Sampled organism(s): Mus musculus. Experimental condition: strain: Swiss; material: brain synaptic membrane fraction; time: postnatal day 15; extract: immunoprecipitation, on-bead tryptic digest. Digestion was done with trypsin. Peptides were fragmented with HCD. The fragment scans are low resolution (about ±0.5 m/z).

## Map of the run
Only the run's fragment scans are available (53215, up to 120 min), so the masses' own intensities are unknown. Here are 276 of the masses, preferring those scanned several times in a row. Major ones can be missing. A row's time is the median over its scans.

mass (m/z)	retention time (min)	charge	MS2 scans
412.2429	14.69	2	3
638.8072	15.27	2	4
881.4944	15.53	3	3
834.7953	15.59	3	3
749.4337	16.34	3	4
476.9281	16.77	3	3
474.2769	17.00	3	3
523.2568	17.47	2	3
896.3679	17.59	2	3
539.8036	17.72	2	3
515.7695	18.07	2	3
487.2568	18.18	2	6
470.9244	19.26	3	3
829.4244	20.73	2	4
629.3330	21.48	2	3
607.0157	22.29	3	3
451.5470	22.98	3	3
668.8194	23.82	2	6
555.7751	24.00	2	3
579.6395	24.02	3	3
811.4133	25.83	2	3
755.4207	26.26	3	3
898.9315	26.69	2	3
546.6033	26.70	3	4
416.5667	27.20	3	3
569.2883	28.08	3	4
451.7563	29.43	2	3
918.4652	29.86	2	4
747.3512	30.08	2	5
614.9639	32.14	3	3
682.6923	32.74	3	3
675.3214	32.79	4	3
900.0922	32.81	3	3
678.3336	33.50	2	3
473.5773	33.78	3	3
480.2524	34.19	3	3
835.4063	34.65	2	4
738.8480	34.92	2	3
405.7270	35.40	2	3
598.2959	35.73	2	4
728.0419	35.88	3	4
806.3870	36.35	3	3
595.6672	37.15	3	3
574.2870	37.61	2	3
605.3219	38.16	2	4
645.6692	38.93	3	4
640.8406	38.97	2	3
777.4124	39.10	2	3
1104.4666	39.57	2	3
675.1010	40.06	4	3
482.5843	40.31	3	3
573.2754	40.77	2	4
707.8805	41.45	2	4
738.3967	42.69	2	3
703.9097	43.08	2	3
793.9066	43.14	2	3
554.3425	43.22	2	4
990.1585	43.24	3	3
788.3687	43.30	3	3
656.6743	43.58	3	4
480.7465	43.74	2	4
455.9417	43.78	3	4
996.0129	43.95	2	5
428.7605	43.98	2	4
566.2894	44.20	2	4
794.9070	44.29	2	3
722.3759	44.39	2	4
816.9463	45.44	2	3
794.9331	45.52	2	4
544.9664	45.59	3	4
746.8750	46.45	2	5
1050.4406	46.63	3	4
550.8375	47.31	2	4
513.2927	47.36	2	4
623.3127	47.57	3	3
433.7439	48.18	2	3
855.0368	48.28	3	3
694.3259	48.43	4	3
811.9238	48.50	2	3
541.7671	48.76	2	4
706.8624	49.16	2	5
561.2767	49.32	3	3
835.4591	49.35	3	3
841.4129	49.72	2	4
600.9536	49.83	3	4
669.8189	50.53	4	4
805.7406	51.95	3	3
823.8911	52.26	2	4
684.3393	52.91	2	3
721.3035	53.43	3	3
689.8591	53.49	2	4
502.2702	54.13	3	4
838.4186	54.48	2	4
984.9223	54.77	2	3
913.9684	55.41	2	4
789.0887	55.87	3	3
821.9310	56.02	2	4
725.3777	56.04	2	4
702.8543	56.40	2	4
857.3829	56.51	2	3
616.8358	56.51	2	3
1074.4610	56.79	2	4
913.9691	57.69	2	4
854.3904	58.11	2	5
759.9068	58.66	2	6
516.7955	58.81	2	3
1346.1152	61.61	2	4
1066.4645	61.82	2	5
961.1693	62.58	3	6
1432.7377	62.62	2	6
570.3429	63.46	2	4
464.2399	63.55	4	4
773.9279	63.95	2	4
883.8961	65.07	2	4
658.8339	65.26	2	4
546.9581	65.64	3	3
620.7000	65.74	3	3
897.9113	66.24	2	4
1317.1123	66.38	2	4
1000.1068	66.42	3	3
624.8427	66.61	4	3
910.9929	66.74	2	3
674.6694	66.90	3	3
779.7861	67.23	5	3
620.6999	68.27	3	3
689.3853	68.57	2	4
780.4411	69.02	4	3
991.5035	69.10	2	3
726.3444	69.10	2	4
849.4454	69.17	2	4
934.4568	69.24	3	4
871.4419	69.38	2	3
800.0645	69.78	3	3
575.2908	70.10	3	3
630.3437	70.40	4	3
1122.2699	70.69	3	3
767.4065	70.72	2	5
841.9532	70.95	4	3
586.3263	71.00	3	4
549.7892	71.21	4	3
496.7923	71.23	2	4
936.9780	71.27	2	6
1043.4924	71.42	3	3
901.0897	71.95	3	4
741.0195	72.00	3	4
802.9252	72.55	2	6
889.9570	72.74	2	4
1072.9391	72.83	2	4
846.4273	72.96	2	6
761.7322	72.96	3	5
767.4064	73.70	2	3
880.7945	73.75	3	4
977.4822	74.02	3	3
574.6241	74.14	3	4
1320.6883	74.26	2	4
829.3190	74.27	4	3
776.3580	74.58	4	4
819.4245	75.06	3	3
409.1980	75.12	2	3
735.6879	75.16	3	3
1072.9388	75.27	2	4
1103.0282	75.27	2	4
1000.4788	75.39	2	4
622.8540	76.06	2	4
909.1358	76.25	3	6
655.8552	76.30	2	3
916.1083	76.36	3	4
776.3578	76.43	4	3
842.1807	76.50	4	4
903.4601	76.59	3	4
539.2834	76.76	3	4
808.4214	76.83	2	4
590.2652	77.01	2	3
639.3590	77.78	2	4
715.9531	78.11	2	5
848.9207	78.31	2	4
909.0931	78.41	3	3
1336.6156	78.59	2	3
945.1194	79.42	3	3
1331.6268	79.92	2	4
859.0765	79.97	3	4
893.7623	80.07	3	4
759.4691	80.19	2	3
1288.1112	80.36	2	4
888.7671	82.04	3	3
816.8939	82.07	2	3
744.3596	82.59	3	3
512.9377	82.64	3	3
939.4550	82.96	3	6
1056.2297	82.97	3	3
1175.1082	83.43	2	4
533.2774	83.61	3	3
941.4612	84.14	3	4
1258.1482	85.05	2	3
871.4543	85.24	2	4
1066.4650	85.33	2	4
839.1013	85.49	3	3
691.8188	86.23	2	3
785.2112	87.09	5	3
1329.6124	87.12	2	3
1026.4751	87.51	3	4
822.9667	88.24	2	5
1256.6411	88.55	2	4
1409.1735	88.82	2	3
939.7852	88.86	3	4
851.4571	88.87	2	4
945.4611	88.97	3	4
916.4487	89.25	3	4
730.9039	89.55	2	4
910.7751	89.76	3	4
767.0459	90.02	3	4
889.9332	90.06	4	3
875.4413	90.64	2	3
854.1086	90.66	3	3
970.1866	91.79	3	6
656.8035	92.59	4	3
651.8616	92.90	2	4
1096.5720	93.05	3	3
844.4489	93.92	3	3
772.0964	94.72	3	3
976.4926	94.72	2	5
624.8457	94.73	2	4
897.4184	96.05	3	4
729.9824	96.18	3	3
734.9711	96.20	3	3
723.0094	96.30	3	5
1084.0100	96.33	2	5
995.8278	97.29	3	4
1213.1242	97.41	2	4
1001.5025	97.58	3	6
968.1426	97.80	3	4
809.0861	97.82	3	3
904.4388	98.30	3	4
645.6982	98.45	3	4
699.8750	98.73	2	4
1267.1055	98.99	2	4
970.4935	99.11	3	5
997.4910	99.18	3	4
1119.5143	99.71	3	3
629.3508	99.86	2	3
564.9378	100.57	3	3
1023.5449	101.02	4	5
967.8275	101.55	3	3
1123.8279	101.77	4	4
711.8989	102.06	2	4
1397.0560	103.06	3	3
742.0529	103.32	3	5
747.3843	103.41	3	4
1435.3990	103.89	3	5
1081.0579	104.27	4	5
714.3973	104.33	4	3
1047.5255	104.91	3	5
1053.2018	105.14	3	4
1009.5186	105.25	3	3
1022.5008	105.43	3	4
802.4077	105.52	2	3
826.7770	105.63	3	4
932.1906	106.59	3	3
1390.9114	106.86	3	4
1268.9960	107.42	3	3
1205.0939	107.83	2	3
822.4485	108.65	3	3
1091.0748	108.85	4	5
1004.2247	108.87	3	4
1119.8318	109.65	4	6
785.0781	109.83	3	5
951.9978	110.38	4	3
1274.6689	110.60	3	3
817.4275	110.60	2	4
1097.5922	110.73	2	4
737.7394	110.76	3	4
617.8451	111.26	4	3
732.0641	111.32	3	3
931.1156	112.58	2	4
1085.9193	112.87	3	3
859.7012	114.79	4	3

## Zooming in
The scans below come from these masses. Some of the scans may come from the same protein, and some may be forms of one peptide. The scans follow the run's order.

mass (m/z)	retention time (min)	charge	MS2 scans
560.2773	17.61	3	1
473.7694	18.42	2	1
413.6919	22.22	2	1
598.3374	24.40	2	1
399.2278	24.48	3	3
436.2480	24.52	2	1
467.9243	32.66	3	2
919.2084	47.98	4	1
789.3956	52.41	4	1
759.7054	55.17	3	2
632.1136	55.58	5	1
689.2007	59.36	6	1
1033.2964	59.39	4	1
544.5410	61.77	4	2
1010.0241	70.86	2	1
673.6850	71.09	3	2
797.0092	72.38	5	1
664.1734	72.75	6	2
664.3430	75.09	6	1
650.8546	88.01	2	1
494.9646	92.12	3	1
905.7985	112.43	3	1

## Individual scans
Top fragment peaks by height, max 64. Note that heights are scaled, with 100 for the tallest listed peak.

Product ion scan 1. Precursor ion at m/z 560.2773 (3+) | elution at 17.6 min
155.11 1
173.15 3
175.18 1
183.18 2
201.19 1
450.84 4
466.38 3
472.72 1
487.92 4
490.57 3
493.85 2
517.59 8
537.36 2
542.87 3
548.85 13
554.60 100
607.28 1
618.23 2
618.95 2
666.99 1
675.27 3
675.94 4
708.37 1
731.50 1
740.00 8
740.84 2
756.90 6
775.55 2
Ranking:
1. EAENKQRLEDYQR (high, 99%)
Protein: Rho guanine nucleotide exchange factor 12 (Arhgef12, Q8R4H2)
Identified fragments:
466.38 y3 +YQR
490.57 y7++
675.27 y10++ +NKQ
450.84 y10+++
740.00 y11++ +E
493.85 y11+++
517.59 y12+++ +A
173.15 a2

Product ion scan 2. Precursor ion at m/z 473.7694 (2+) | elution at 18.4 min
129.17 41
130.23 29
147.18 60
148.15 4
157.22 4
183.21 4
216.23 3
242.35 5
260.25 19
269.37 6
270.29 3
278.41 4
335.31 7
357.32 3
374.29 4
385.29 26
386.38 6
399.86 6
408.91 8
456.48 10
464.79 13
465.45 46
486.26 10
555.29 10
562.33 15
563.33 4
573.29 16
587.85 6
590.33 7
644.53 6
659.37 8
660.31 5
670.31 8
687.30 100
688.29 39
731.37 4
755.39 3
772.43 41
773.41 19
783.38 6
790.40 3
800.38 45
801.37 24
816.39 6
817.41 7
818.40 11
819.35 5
Ranking:
1. RLDTSNLK (high, 99%)
Protein: Rho guanine nucleotide exchange factor 12 (Arhgef12, Q8R4H2)
Identified fragments:
147.18 y1 +K
260.25 y2 +L
374.29 y3 +N
562.33 y5 +TS
790.40 y7 +LD
385.29 b3 +RLD
486.26 b4 +T
573.29 b5 +S
687.30 b6 +N
800.38 b7 +L
555.29 b5-H2O
670.31 b6-NH3
783.38 b7-NH3
129.17 a1
659.37 y6-H2O or a6
772.43 a7 or y7-H2O
464.79 prec-H2O++
386.38 b3 M+1
563.33 y5 M+1
688.29 b6 M+1
801.37 b7 M+1

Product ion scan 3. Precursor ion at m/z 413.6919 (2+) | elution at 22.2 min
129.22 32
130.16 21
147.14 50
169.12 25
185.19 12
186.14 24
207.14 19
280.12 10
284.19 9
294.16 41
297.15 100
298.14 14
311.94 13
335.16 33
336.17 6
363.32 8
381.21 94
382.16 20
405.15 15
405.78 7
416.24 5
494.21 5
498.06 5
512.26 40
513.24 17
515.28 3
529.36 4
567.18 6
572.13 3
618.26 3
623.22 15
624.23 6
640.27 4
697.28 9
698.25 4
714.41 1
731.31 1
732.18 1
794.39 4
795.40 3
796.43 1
Ranking:
1. EGQMSFK (high, 99%)
Protein: Rho guanine nucleotide exchange factor 12 (Arhgef12, Q8R4H2)
Identified fragments:
147.14 y1 +K
294.16 y2 +F
381.21 y3 +S
512.26 y4 +M
640.27 y5 +Q
697.28 y6 +G
129.22 y1-H2O
494.21 y4-H2O
623.22 y5-NH3
169.12 b2-H2O
297.15 b3-H2O
515.28 b5-H2O
382.16 y3 M+1
513.24 y4 M+1
624.23 y5-NH3 M+1
698.25 y6 M+1

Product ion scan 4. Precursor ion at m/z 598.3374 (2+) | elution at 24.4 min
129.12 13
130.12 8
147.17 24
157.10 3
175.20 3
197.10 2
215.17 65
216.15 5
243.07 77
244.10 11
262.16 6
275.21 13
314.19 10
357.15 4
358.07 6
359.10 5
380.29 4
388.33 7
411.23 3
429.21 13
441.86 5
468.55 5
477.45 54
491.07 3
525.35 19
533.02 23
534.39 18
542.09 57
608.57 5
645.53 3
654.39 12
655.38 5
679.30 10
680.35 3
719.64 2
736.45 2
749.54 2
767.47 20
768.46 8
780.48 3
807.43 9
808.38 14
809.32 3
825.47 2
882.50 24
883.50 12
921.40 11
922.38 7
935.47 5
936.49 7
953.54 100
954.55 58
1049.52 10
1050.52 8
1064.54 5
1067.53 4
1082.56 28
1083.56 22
Ranking:
1. IEADLEHLKK (high, 99%)
Protein: Rho guanine nucleotide exchange factor 12 (Arhgef12, Q8R4H2)
Identified fragments:
147.17 y1 +K
275.21 y2 +K
388.33 y3 +L
525.35 y4 +H
654.39 y5 +E
767.47 y6 +L
882.50 y7 +D
441.86 y7++
953.54 y8 +A
477.45 y8++
1082.56 y9 +E
243.07 b2 +IE
314.19 b3 +A
429.21 b4 +D
808.38 b7 +LEH
921.40 b8 +L
1049.52 b9 +K
129.12 y1-H2O
749.54 y6-H2O
935.47 y8-H2O
936.49 y8-NH3
1064.54 y9-H2O
533.02 y9-H2O++
411.23 b4-H2O
215.17 a2
780.48 a7
542.09 y9++ or b5
655.38 y5 M+1
768.46 y6 M+1
809.32 b7 M+1
883.50 y7 M+1
922.38 b8 M+1
954.55 y8 M+1
1050.52 b9 M+1
1083.56 y9 M+1

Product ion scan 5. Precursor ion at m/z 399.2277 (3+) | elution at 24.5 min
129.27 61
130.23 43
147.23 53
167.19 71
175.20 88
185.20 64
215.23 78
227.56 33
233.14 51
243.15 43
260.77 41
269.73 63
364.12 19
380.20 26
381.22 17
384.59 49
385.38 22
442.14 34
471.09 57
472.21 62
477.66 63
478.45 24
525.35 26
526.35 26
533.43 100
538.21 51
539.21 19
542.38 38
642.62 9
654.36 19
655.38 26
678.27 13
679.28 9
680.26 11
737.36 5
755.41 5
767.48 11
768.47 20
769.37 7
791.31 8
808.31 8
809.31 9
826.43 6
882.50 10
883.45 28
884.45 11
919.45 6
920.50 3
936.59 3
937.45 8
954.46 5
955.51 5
The same neutral mass as scan 4, at another charge and at about the same time. The peaks in common include scan 4's b2, b7, y1, y5, y6, y7, y7++ and y8++.
Ranking:
1. IEADLEHLKK (high, 99%)
Protein: Rho guanine nucleotide exchange factor 12 (Arhgef12, Q8R4H2)
Identified fragments:
147.23 y1 +K
654.36 y5
767.48 y6 +L
384.59 y6++
882.50 y7 +D
442.14 y7++
477.66 y8++ +A
243.15 b2 +IE
808.31 b7
936.59 y8-NH3
215.23 a2
525.35 y4 or b9++

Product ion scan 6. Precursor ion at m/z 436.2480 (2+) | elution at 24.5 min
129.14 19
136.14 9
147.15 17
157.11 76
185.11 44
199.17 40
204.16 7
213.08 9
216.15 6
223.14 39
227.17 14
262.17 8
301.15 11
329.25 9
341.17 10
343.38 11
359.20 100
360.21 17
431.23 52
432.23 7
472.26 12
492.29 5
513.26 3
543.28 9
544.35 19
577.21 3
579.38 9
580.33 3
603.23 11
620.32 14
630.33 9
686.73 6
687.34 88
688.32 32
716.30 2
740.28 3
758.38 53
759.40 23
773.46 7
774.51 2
Ranking:
1. LAGSALPDK (high, 99%)
Protein: Rho guanine nucleotide exchange factor 12 (Arhgef12, Q8R4H2)
Identified fragments:
147.15 y1 +K
262.17 y2 +D
359.20 y3 +P
472.26 y4 +L
543.28 y5 +A
630.33 y6 +S
687.34 y7 +G
758.38 y8 +A
185.11 b2 +LA
329.25 b4 +GS
513.26 b6 +AL
129.14 y1-H2O
341.17 y3-H2O
740.28 y8-H2O
157.11 a2
301.15 a4
360.21 y3 M+1
688.32 y7 M+1
759.40 y8 M+1

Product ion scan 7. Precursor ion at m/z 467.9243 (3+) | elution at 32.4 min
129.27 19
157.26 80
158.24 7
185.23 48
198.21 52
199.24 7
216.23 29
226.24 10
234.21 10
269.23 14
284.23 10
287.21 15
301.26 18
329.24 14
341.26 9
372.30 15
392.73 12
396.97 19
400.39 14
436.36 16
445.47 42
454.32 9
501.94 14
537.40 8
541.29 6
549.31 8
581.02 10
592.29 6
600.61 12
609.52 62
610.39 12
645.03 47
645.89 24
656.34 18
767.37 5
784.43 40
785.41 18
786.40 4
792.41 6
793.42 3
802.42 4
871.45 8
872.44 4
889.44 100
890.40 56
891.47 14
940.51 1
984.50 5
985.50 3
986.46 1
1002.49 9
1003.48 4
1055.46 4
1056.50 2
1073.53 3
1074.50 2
Compared with scan 6, the neutral mass is about 530.27 Da heavier. The peaks in common include that scan's b2 and b4. Moved by the same mass: that scan's y2 to 792.41 (y7 here), y3 to 889.44 (y8 here), y4 to 1002.49 (y9 here), y5 to 1073.53 (y10 here).
Ranking:
1. LAGSALPDKLSDKS (high, 99%)
Protein: Rho guanine nucleotide exchange factor 12 (Arhgef12, Q8R4H2)
Identified fragments:
234.21 y2 +KS
436.36 y4 +SD
549.31 y5 +L
792.41 y7 +DK
396.97 y7++
889.44 y8 +P
445.47 y8++
1002.49 y9 +L
501.94 y9++
1073.53 y10 +A
537.40 y10++
581.02 y11++ +S
609.52 y12++ +G
645.03 y13++ +A
185.23 b2 +LA
329.24 b4 +GS
400.39 b5 +A
216.23 y2-H2O
600.61 y12-H2O++
592.29 b7-H2O
157.26 a2
301.26 a4
372.30 a5
793.42 y7 M+1
890.40 y8 M+1
1003.48 y9 M+1
1074.50 y10 M+1

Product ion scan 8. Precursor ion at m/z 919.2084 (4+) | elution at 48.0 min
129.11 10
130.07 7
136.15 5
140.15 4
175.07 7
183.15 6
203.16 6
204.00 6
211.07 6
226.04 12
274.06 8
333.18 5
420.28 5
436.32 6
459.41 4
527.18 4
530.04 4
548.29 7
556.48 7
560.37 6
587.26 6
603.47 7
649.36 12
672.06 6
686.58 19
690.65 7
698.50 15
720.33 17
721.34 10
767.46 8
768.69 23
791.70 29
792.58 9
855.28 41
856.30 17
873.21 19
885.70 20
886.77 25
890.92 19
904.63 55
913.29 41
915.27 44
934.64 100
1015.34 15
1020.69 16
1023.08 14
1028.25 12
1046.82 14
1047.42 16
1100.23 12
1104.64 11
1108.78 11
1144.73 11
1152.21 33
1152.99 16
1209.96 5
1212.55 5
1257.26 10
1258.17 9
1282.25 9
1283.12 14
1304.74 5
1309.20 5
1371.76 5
Ranking:
1. MAASVKEQSTKPIPLPQPPPCEGDNDEEEPAKLK (fairly high, 90%)
Protein: Rho guanine nucleotide exchange factor 12 (Arhgef12, Q8R4H2)
Identified fragments:
459.41 y4
556.48 y5 +P
530.04 y9++
934.64 y17++
1047.42 y19++ +PQ
698.50 y19+++
1152.21 y21++ +PL
768.69 y21+++
1257.26 y23++ +PI
203.16 b2 +MA
274.06 b3 +A
686.58 b13++
791.70 b15++ +PL
129.11 y1-H2O
1015.34 b10-H2O
175.07 a2
333.18 a4
560.37 a6

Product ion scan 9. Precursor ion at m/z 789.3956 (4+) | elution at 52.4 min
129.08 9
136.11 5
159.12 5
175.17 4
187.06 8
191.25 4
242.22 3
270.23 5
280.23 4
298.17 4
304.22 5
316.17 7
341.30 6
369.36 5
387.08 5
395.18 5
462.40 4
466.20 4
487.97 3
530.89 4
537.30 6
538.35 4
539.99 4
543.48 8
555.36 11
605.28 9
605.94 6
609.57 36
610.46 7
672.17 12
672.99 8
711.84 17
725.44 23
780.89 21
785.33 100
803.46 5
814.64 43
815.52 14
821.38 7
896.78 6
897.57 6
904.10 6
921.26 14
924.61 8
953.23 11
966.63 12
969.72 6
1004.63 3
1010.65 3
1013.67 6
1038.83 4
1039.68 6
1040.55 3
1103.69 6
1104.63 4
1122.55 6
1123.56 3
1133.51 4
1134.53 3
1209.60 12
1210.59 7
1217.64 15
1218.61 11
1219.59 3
Ranking:
1. EQHANGALKEGDGGYPVTIPGPHLPVSEER (fairly high, 90%)
Protein: Rho guanine nucleotide exchange factor 12 (Arhgef12, Q8R4H2)
Identified fragments:
175.17 y1 +R
304.22 y2 +E
966.63 y8
1217.64 y11 +PGP
609.57 y11++
814.64 y15++
543.48 y15+++
924.61 y17++ +GY
953.23 y18++ +G
1010.65 y19++ +D
395.18 b3 +EQH
466.20 b4 +A
821.38 b8
969.72 b19++
803.46 b8-H2O
785.33 prec-H2O++++
136.11 Imm-Y
1218.61 y11 M+1

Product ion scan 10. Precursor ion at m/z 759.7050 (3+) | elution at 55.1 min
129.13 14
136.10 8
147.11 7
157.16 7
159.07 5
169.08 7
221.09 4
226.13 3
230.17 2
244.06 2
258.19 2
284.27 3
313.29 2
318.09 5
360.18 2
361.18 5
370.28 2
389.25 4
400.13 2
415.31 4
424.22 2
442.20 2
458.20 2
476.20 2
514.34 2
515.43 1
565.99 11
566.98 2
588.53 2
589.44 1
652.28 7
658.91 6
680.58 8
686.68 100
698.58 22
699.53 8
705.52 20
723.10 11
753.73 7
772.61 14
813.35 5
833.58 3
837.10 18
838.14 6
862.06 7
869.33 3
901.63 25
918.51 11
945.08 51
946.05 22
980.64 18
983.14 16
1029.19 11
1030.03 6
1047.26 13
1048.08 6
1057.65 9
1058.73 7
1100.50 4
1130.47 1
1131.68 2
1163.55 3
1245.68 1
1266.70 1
Ranking:
1. YGPASEEVQADSGIRDLENVK (high, 99%)
Protein: Rho guanine nucleotide exchange factor 12 (Arhgef12, Q8R4H2)
Identified fragments:
147.11 y1 +K
360.18 y3 +NV
565.99 y10++
1245.68 y11 +D
658.91 y12++ +A
723.10 y13++ +Q
772.61 y14++ +V
837.10 y15++ +E
901.63 y16++ +E
945.08 y17++ +S
980.64 y18++ +A
1029.19 y19++ +P
686.68 y19+++
705.52 y20+++ +G
221.09 b2 +YG
318.09 b3 +P
389.25 b4 +A
476.20 b5 +S
129.13 y1-H2O
680.58 y19-H2O+++
361.18 a4

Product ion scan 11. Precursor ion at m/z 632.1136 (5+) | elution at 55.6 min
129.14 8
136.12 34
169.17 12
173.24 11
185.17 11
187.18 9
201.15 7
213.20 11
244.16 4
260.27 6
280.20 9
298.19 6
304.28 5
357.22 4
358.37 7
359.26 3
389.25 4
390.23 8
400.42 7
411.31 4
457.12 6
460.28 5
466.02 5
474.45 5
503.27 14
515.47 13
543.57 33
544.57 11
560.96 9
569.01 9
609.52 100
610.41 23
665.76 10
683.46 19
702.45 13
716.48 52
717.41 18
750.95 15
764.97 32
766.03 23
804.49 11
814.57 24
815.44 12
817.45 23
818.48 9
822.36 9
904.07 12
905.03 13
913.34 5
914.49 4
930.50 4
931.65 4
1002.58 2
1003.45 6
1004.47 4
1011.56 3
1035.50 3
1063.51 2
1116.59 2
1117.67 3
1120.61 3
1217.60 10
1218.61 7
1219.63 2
Ranking:
1. EQHAN(deam)GALKEGDGGYPVTIPGPHLPVSEER selected as M+1 (fairly high, 90%)
Protein: Rho guanine nucleotide exchange factor 12 (Arhgef12, Q8R4H2)
Identified fragments:
304.28 y2 +ER
716.48 y6
1063.51 y9 +PHL
1120.61 y10 +G
560.96 y10++
1217.60 y11 +P
665.76 y12++ +I
814.57 y15++ +PVT
543.57 y15+++
466.02 b4
822.36 b8
569.01 b11++ +KEG
683.46 b14++ +DGG
764.97 b15++ +Y
913.34 b18++ +PVT
503.27 y4-NH3
609.52 b18+++ or y11++
804.49 b16-H2O++ or b8-H2O
136.12 Imm-Y
717.41 y6 M+1
1218.61 y11 M+1

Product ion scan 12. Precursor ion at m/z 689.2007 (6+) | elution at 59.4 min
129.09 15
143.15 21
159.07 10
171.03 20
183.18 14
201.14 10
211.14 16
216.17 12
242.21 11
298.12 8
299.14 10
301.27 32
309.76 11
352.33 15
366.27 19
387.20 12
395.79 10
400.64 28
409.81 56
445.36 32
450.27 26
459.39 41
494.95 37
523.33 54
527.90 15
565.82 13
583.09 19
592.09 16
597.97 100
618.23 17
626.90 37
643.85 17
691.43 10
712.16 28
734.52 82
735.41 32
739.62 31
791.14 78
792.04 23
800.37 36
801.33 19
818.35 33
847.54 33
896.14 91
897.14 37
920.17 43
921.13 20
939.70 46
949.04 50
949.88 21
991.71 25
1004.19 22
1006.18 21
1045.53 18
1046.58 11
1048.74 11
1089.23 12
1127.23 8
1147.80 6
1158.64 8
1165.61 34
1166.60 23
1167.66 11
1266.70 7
Ranking:
1. VEHHDLSVAGLQSPDRVLGLESPLISSKPQSHSLNTPGK (high, 99%)
Protein: Rho guanine nucleotide exchange factor 12 (Arhgef12, Q8R4H2)
Identified fragments:
301.27 y3 +PGK
1165.61 y11
734.52 y14++ +SSK
791.14 y15++ +I
847.54 y16++ +L
896.14 y17++ +P
939.70 y18++ +S
1004.19 y19++ +E
1089.23 y21++ +GL
920.17 y26+++
949.04 y27+++ +S
991.71 y28+++ +Q
618.23 b5
309.76 b5++
818.35 b7 +LS
409.81 b7++
459.39 b8++ +V
494.95 b9++ +A
1045.53 b10 +G
523.33 b10++
1158.64 b11 +L
643.85 b12++ +Q
1006.18 b19++
1127.23 b21++ +LE
129.09 y1-H2O
1147.80 y11-H2O
211.14 b2-H2O
800.37 b7-H2O
1266.70 b24-H2O++
201.14 a2
366.27 b3 or b6++
801.33 b7-H2O M+1
1046.58 b10 M+1
1166.60 y11 M+1

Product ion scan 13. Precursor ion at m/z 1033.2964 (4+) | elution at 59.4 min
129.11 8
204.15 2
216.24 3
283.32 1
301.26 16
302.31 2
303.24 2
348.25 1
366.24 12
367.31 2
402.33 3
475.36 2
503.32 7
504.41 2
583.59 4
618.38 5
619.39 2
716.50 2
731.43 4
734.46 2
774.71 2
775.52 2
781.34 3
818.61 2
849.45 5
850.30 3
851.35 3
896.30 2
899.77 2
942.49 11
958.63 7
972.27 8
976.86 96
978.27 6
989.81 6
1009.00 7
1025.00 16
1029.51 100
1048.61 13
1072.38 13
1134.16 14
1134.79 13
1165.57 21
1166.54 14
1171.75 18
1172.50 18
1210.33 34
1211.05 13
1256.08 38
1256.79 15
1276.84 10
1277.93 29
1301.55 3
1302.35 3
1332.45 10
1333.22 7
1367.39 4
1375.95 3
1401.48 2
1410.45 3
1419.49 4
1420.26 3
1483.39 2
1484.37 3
Same neutral mass as scan 12, at another charge and at about the same time. Recurring here: scan 12's b5, y3, y11 and y17++.
Ranking:
1. VEHHDLSVAGLQSPDRVLGLESPLISSKPQSHSLNTPGK (high, 99%)
Protein: Rho guanine nucleotide exchange factor 12 (Arhgef12, Q8R4H2)
Identified fragments:
204.15 y2 +GK
301.26 y3 +P
402.33 y4 +T
716.50 y7 +SLN
1165.57 y11
583.59 y11++
896.30 y17++
849.45 y24+++
1048.61 y30+++
1072.38 y31+++ +A
1134.16 y33+++ +SV
1171.75 y34+++ +L
1256.08 y36+++ +HD
1301.55 y37+++ +H
366.24 b3 +VEH
503.32 b4 +H
618.38 b5 +D
731.43 b6 +L
1332.45 b25++
1375.95 b26++ +S
1419.49 b27++ +S
1483.39 b28++ +K
129.11 y1-H2O
1276.84 y12-NH3
1410.45 b27-H2O++
475.36 a4
1210.33 y35+++ or b23-H2O++
367.31 b3 M+1
504.41 b4 M+1
619.39 b5 M+1
1166.54 y11 M+1

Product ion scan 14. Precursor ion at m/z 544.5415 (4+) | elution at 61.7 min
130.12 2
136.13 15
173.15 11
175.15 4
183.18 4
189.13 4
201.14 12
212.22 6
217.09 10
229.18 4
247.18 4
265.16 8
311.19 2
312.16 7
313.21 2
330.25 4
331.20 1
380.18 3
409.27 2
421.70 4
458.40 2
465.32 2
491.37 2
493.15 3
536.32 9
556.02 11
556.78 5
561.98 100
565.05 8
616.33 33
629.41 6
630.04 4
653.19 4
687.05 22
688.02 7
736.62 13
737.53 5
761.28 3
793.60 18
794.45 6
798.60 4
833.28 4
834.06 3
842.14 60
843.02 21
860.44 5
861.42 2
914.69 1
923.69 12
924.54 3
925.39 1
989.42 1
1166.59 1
Ranking:
1. LSEYPNVDELRNLDLTKR (high, 99%)
Protein: Rho guanine nucleotide exchange factor 12 (Arhgef12, Q8R4H2)
Identified fragments:
175.15 y1 +R
565.05 y9++
629.41 y10++ +E
687.05 y11++ +D
736.62 y12++ +V
793.60 y13++ +N
842.14 y14++ +P
561.98 y14+++
923.69 y15++ +Y
616.33 y15+++
201.14 b2 +LS
330.25 b3 +E
493.15 b4 +Y
183.18 b2-H2O
312.16 b3-H2O
173.15 a2
465.32 a4
556.02 y9-H2O++ or y14-H2O+++
136.13 Imm-Y

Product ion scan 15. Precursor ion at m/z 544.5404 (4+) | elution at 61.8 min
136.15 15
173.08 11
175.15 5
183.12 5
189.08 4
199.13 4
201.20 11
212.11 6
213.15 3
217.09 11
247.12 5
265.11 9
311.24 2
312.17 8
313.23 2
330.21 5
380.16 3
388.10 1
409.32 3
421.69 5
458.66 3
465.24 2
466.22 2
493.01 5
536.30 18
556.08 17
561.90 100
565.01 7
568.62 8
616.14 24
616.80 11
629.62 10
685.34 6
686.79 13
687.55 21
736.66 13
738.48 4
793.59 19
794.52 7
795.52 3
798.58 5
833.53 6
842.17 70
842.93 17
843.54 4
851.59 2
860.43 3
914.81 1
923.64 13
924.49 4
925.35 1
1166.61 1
Same precursor as scan 14 and at about the same time. Recurring here: scan 14's y10++, y11++, y12++, y13++, y14++, y14+++, y15++ and y15+++.
Ranking:
1. LSEYPNVDELRNLDLTKR (high, 99%)
Protein: Rho guanine nucleotide exchange factor 12 (Arhgef12, Q8R4H2)
Identified fragments:
175.15 y1 +R
565.01 y9++
629.62 y10++ +E
686.79 y11++ +D
736.66 y12++ +V
793.59 y13++ +N
842.17 y14++ +P
561.90 y14+++
923.64 y15++ +Y
616.14 y15+++
201.20 b2 +LS
330.21 b3 +E
183.12 b2-H2O
312.17 b3-H2O
173.08 a2
465.24 a4
136.15 Imm-Y

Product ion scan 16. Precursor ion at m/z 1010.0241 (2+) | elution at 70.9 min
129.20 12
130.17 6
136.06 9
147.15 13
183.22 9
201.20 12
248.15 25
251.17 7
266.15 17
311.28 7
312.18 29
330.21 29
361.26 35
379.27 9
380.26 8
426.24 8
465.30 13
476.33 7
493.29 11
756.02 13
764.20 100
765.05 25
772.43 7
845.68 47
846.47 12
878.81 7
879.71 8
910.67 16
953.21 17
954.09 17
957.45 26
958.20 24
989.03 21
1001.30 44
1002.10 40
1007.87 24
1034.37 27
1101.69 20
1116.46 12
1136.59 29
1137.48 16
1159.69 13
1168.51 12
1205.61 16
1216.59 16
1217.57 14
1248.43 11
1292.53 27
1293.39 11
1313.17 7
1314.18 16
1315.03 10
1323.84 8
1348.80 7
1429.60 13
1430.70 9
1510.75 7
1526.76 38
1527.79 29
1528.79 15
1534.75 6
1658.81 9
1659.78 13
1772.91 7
Against scan 15, this peptide measures about 156.10 Da lighter. The peaks in common include scan 15's b2 and b3. Moved by the same mass, divided by the ion's charge: that scan's y14++ to 764.20 (y13++ here), y15++ to 845.68 (y14++ here).
Ranking:
1. LSEYPNVDELRNLDLTK (high, 99%)
Protein: Rho guanine nucleotide exchange factor 12 (Arhgef12, Q8R4H2)
Identified fragments:
147.15 y1 +K
248.15 y2 +T
361.26 y3 +L
476.33 y4 +D
1101.69 y9
1216.59 y10 +D
1526.76 y13 +PNV
764.20 y13++
845.68 y14++ +Y
201.20 b2 +LS
330.21 b3 +E
493.29 b4 +Y
1430.70 b12
772.43 b13++ +L
1658.81 b14 +D
129.20 y1-H2O
183.22 b2-H2O
312.18 b3-H2O
465.30 a4
1001.30 prec-H2O++
136.06 Imm-Y
1217.57 y10 M+1
1527.79 y13 M+1

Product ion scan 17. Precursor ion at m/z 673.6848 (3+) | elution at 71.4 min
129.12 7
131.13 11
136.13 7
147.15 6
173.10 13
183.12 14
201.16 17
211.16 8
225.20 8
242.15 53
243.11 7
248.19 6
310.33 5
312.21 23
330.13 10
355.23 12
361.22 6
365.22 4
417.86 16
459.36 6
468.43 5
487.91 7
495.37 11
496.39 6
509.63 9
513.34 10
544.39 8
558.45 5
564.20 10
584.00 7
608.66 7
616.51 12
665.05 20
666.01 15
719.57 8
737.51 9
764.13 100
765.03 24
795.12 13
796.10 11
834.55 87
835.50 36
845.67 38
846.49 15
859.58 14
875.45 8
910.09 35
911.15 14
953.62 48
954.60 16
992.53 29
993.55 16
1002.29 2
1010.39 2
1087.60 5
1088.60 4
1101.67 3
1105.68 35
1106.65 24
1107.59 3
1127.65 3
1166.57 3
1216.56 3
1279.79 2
Same neutral mass as scan 16, in a different charge state. The peaks in common include scan 16's b3, y1, y2, y3, y9, y10, y13++ and y14++.
Ranking:
1. LSEYPNVDELRNLDLTK (high, 98%)
Protein: Rho guanine nucleotide exchange factor 12 (Arhgef12, Q8R4H2)
Identified fragments:
147.15 y1 +K
248.19 y2 +T
361.22 y3 +L
859.58 y7
1101.67 y9 +EL
1216.56 y10 +D
764.13 y13++ +PNV
509.63 y13+++
845.67 y14++ +Y
564.20 y14+++
910.09 y15++ +E
953.62 y16++ +S
201.16 b2 +LS
330.13 b3 +E
129.12 y1-H2O
183.12 b2-H2O
312.21 b3-H2O
173.10 a2
136.13 Imm-Y

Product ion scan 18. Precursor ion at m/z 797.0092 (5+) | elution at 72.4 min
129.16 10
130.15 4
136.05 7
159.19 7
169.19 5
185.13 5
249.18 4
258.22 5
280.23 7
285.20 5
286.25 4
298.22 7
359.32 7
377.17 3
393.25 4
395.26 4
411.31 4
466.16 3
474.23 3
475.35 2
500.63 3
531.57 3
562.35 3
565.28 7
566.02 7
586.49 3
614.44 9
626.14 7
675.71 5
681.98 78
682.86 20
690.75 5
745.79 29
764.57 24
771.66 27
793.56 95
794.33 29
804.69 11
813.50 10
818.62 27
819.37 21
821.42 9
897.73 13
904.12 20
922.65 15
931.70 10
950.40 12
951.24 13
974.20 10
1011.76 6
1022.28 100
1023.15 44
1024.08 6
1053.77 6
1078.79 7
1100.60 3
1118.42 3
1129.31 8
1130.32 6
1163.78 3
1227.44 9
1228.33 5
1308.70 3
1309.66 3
Ranking:
1. EQHANGALKEGDGGYPVTIPGPHLPVSEERWALDALR selected as M+1 (fairly high, 90%)
Protein: Rho guanine nucleotide exchange factor 12 (Arhgef12, Q8R4H2)
Identified fragments:
359.32 y3 +ALR
474.23 y4 +D
565.28 y9++
771.66 y13++
1022.28 y18++
681.98 y18+++
1129.31 y20++ +TI
1227.44 y22++ +PV
818.62 y22+++
1308.70 y23++ +Y
258.22 b2 +EQ
395.26 b3 +H
466.16 b4 +A
821.42 b8
411.31 b8++
764.57 b15++
951.24 b28+++
377.17 b3-H2O
562.35 b5-H2O
904.12 b18-H2O++
793.56 prec-H2O^5
136.05 Imm-Y
159.19 Imm-W

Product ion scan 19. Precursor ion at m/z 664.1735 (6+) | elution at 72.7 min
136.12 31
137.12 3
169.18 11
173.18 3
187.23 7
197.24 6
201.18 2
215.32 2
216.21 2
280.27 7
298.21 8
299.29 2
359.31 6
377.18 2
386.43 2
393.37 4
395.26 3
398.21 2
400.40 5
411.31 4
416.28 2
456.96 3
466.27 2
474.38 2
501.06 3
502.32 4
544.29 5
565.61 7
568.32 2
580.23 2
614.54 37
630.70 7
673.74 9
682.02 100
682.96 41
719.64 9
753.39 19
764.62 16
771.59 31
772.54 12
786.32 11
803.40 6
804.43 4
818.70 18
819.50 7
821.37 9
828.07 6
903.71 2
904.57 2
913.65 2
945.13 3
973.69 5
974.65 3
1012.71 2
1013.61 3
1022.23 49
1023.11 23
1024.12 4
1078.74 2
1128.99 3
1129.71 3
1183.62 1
Compared with scan 9, the neutral mass is about 825.44 Da heavier. The peaks in common include that scan's b3, b4 and b8. Moved by the same mass, divided by the ion's charge: that scan's y11++ to 1022.23 (y18++ here), y15+++ to 818.70 (y22+++ here).
Ranking:
1. EQHANGALKEGDGGYPVTIPGPHLPVSEERWALDALR (high, 99%)
Protein: Rho guanine nucleotide exchange factor 12 (Arhgef12, Q8R4H2)
Identified fragments:
359.31 y3 +ALR
474.38 y4 +D
771.59 y13++
828.07 y14++ +L
973.69 y17++ +GPH
1022.23 y18++ +P
682.02 y18+++
719.64 y19+++ +I
753.39 y20+++ +T
786.32 y21+++ +V
818.70 y22+++ +P
395.26 b3 +EQH
466.27 b4 +A
580.23 b5 +N
821.37 b8 +GAL
411.31 b8++
764.62 b15++
803.40 b8-H2O
136.12 Imm-Y

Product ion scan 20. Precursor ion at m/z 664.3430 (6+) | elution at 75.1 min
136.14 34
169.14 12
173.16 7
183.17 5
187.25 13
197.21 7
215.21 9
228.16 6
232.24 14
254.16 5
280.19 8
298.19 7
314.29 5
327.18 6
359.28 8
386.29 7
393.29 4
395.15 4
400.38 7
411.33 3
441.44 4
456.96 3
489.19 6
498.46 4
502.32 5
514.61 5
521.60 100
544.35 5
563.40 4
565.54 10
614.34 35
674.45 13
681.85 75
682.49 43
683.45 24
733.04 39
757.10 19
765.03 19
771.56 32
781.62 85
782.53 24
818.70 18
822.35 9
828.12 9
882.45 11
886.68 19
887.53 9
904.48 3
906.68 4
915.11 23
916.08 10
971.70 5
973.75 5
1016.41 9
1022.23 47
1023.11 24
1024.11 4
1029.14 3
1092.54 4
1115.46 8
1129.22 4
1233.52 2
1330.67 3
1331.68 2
Ranking:
1. EQHAN(deam)GALKEGDGGYPVTIPGPHLPVSEERWALDALR (very low, 25%)
2. EQHANGALKEGDGGYPVTIPGPHLPVSEERWALDALR selected as M+1 (very low, 5%)
The 1 Da shift has two readings: isotope or deamidation.
Protein: Rho guanine nucleotide exchange factor 12 (Arhgef12, Q8R4H2), if the peptide is right
Identified fragments, taking the likeliest candidate:
359.28 y3 +ALR
565.54 y9++
771.56 y13++
828.12 y14++ +L
973.75 y17++ +GPH
1022.23 y18++ +P
681.85 y18+++
1129.22 y20++ +TI
818.70 y22+++ +PV
1115.46 y31+++
395.15 b3 +EQH
822.35 b8
765.03 b15++
1233.52 b12-H2O
904.48 b18-H2O++
136.14 Imm-Y

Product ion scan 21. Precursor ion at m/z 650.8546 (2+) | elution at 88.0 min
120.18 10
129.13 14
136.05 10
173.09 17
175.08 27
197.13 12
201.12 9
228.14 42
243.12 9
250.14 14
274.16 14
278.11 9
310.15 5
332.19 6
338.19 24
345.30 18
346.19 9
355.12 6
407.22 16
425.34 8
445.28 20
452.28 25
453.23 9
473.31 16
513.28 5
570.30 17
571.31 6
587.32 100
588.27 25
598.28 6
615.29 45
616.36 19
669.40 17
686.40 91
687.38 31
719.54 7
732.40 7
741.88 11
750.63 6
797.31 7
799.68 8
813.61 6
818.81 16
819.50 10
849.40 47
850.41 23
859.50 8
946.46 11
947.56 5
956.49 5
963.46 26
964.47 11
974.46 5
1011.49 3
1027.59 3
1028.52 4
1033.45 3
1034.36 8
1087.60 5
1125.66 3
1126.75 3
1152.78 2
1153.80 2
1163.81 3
Ranking:
1. (pyro)-QILNYVNQAVR (high, 99%)
Protein: Rho guanine nucleotide exchange factor 12 (Arhgef12, Q8R4H2)
Identified fragments:
175.08 y1 +R
274.16 y2 +V
345.30 y3 +A
473.31 y4 +Q
587.32 y5 +N
686.40 y6 +V
849.40 y7 +Y
425.34 y7++
963.46 y8 +N
338.19 b3 +(pyro)-QIL
452.28 b4 +N
615.29 b5 +Y
956.49 b8 +VNQ
1027.59 b9 +A
570.30 y5-NH3
669.40 y6-NH3
946.46 y8-NH3
598.28 b5-NH3
197.13 a2
310.15 a3
136.05 Imm-Y
453.23 b4 M+1
571.31 y5-NH3 M+1
588.27 y5 M+1
616.36 b5 M+1
687.38 y6 M+1
850.41 y7 M+1
947.56 y8-NH3 M+1
964.47 y8 M+1

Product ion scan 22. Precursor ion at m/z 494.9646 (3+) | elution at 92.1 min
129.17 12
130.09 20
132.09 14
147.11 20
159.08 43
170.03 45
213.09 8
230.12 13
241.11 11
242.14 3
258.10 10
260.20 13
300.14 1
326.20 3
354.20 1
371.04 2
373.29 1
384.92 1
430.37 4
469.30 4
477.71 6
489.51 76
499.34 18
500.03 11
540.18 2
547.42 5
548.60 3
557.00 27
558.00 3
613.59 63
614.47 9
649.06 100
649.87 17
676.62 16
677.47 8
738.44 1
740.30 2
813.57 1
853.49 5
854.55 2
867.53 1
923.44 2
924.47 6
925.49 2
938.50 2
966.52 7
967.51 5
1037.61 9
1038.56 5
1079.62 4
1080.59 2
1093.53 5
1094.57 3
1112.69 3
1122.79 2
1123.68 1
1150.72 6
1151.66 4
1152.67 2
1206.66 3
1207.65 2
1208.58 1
Ranking:
1. WALDALRNLGLLK (high, 99%)
Protein: Rho guanine nucleotide exchange factor 12 (Arhgef12, Q8R4H2)
Identified fragments:
147.11 y1 +K
260.20 y2 +L
430.37 y4 +GL
813.57 y7 +RNL
499.34 y9++ +AL
1112.69 y10 +D
557.00 y10++
613.59 y11++ +L
649.06 y12++ +A
258.10 b2 +WA
371.04 b3 +L
129.17 y1-H2O
130.09 y1-NH3
241.11 b2-NH3
1093.53 b10-NH3
1206.66 b11-NH3
230.12 a2
159.08 Imm-W
1094.57 b10-NH3 M+1
1207.65 b11-NH3 M+1

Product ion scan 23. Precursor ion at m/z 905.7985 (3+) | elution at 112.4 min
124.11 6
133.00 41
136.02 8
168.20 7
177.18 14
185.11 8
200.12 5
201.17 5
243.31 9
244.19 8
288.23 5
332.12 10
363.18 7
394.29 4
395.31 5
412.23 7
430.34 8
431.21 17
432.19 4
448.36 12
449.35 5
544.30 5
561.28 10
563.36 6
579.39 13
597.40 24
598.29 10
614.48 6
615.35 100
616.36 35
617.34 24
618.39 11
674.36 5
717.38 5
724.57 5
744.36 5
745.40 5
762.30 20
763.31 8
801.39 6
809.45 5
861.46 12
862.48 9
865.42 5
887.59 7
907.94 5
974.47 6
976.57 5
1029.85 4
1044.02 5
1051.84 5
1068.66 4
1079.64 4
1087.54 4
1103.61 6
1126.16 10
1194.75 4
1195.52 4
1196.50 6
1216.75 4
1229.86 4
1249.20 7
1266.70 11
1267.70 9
Ranking:
1. ALFVISMSDNGAQIYELVAQTVSEK selected as M+2 (fairly high, 85%)
Protein: Rho guanine nucleotide exchange factor 12 (Arhgef12, Q8R4H2)
Identified fragments:
363.18 y3 +SEK
563.36 y5 +TV
861.46 y8 +VAQ
974.47 y9 +L
1103.61 y10 +E
1266.70 y11 +Y
185.11 b2 +AL
332.12 b3 +F
431.21 b4 +V
544.30 b5 +I
724.57 b14++
674.36 y6-NH3
809.45 y15-H2O++
762.30 y7 or b7
136.02 Imm-Y
432.19 b4 M+1
1267.70 y11 M+1

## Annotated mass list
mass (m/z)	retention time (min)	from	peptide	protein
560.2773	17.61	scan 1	EAENKQRLEDYQR	Arhgef12
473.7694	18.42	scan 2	RLDTSNLK	Arhgef12
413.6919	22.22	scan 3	EGQMSFK	Arhgef12
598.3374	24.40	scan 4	IEADLEHLKK	Arhgef12
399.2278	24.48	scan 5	IEADLEHLKK	Arhgef12
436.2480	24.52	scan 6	LAGSALPDK	Arhgef12
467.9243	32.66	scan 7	LAGSALPDKLSDKS	Arhgef12
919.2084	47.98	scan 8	MAASVKEQSTKPIPLPQPPPCEGDNDEEEPAKLK	Arhgef12
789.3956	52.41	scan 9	EQHANGALKEGDGGYPVTIPGPHLPVSEER	Arhgef12
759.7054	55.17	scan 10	YGPASEEVQADSGIRDLENVK	Arhgef12
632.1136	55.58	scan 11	EQHAN(deam)GALKEGDGGYPVTIPGPHLPVSEER selected as M+1	Arhgef12
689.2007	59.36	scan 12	VEHHDLSVAGLQSPDRVLGLESPLISSKPQSHSLNTPGK	Arhgef12
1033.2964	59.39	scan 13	VEHHDLSVAGLQSPDRVLGLESPLISSKPQSHSLNTPGK	Arhgef12
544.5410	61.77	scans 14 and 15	LSEYPNVDELRNLDLTKR	Arhgef12
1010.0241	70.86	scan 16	LSEYPNVDELRNLDLTK	Arhgef12
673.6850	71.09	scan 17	LSEYPNVDELRNLDLTK	Arhgef12
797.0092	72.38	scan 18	EQHANGALKEGDGGYPVTIPGPHLPVSEERWALDALR selected as M+1	Arhgef12
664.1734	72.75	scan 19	EQHANGALKEGDGGYPVTIPGPHLPVSEERWALDALR	Arhgef12
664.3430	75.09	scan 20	EQHAN(deam)GALKEGDGGYPVTIPGPHLPVSEERWALDALR (only a guess)	Arhgef12, if the peptide is right
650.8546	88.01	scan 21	(pyro)-QILNYVNQAVR	Arhgef12
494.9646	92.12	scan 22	WALDALRNLGLLK	Arhgef12
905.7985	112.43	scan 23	ALFVISMSDNGAQIYELVAQTVSEK selected as M+2	Arhgef12

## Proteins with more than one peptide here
- Scans 1, 2, 3, 4, 5, 6, 7, 8, 9, 10, 11, 12, 13, 14, 15, 16, 17, 18, 19, 21, 22 and 23: 16 peptides of Rho guanine nucleotide exchange factor 12 (Arhgef12, Q8R4H2). These scans cover residues 969-1018, 1096-1120, 1130-1202, 1218-1260, 1284-1304, 1310-1316, 1509-1518 and 1530-1543 of its 1543 residues. Scan 20 may belong here too.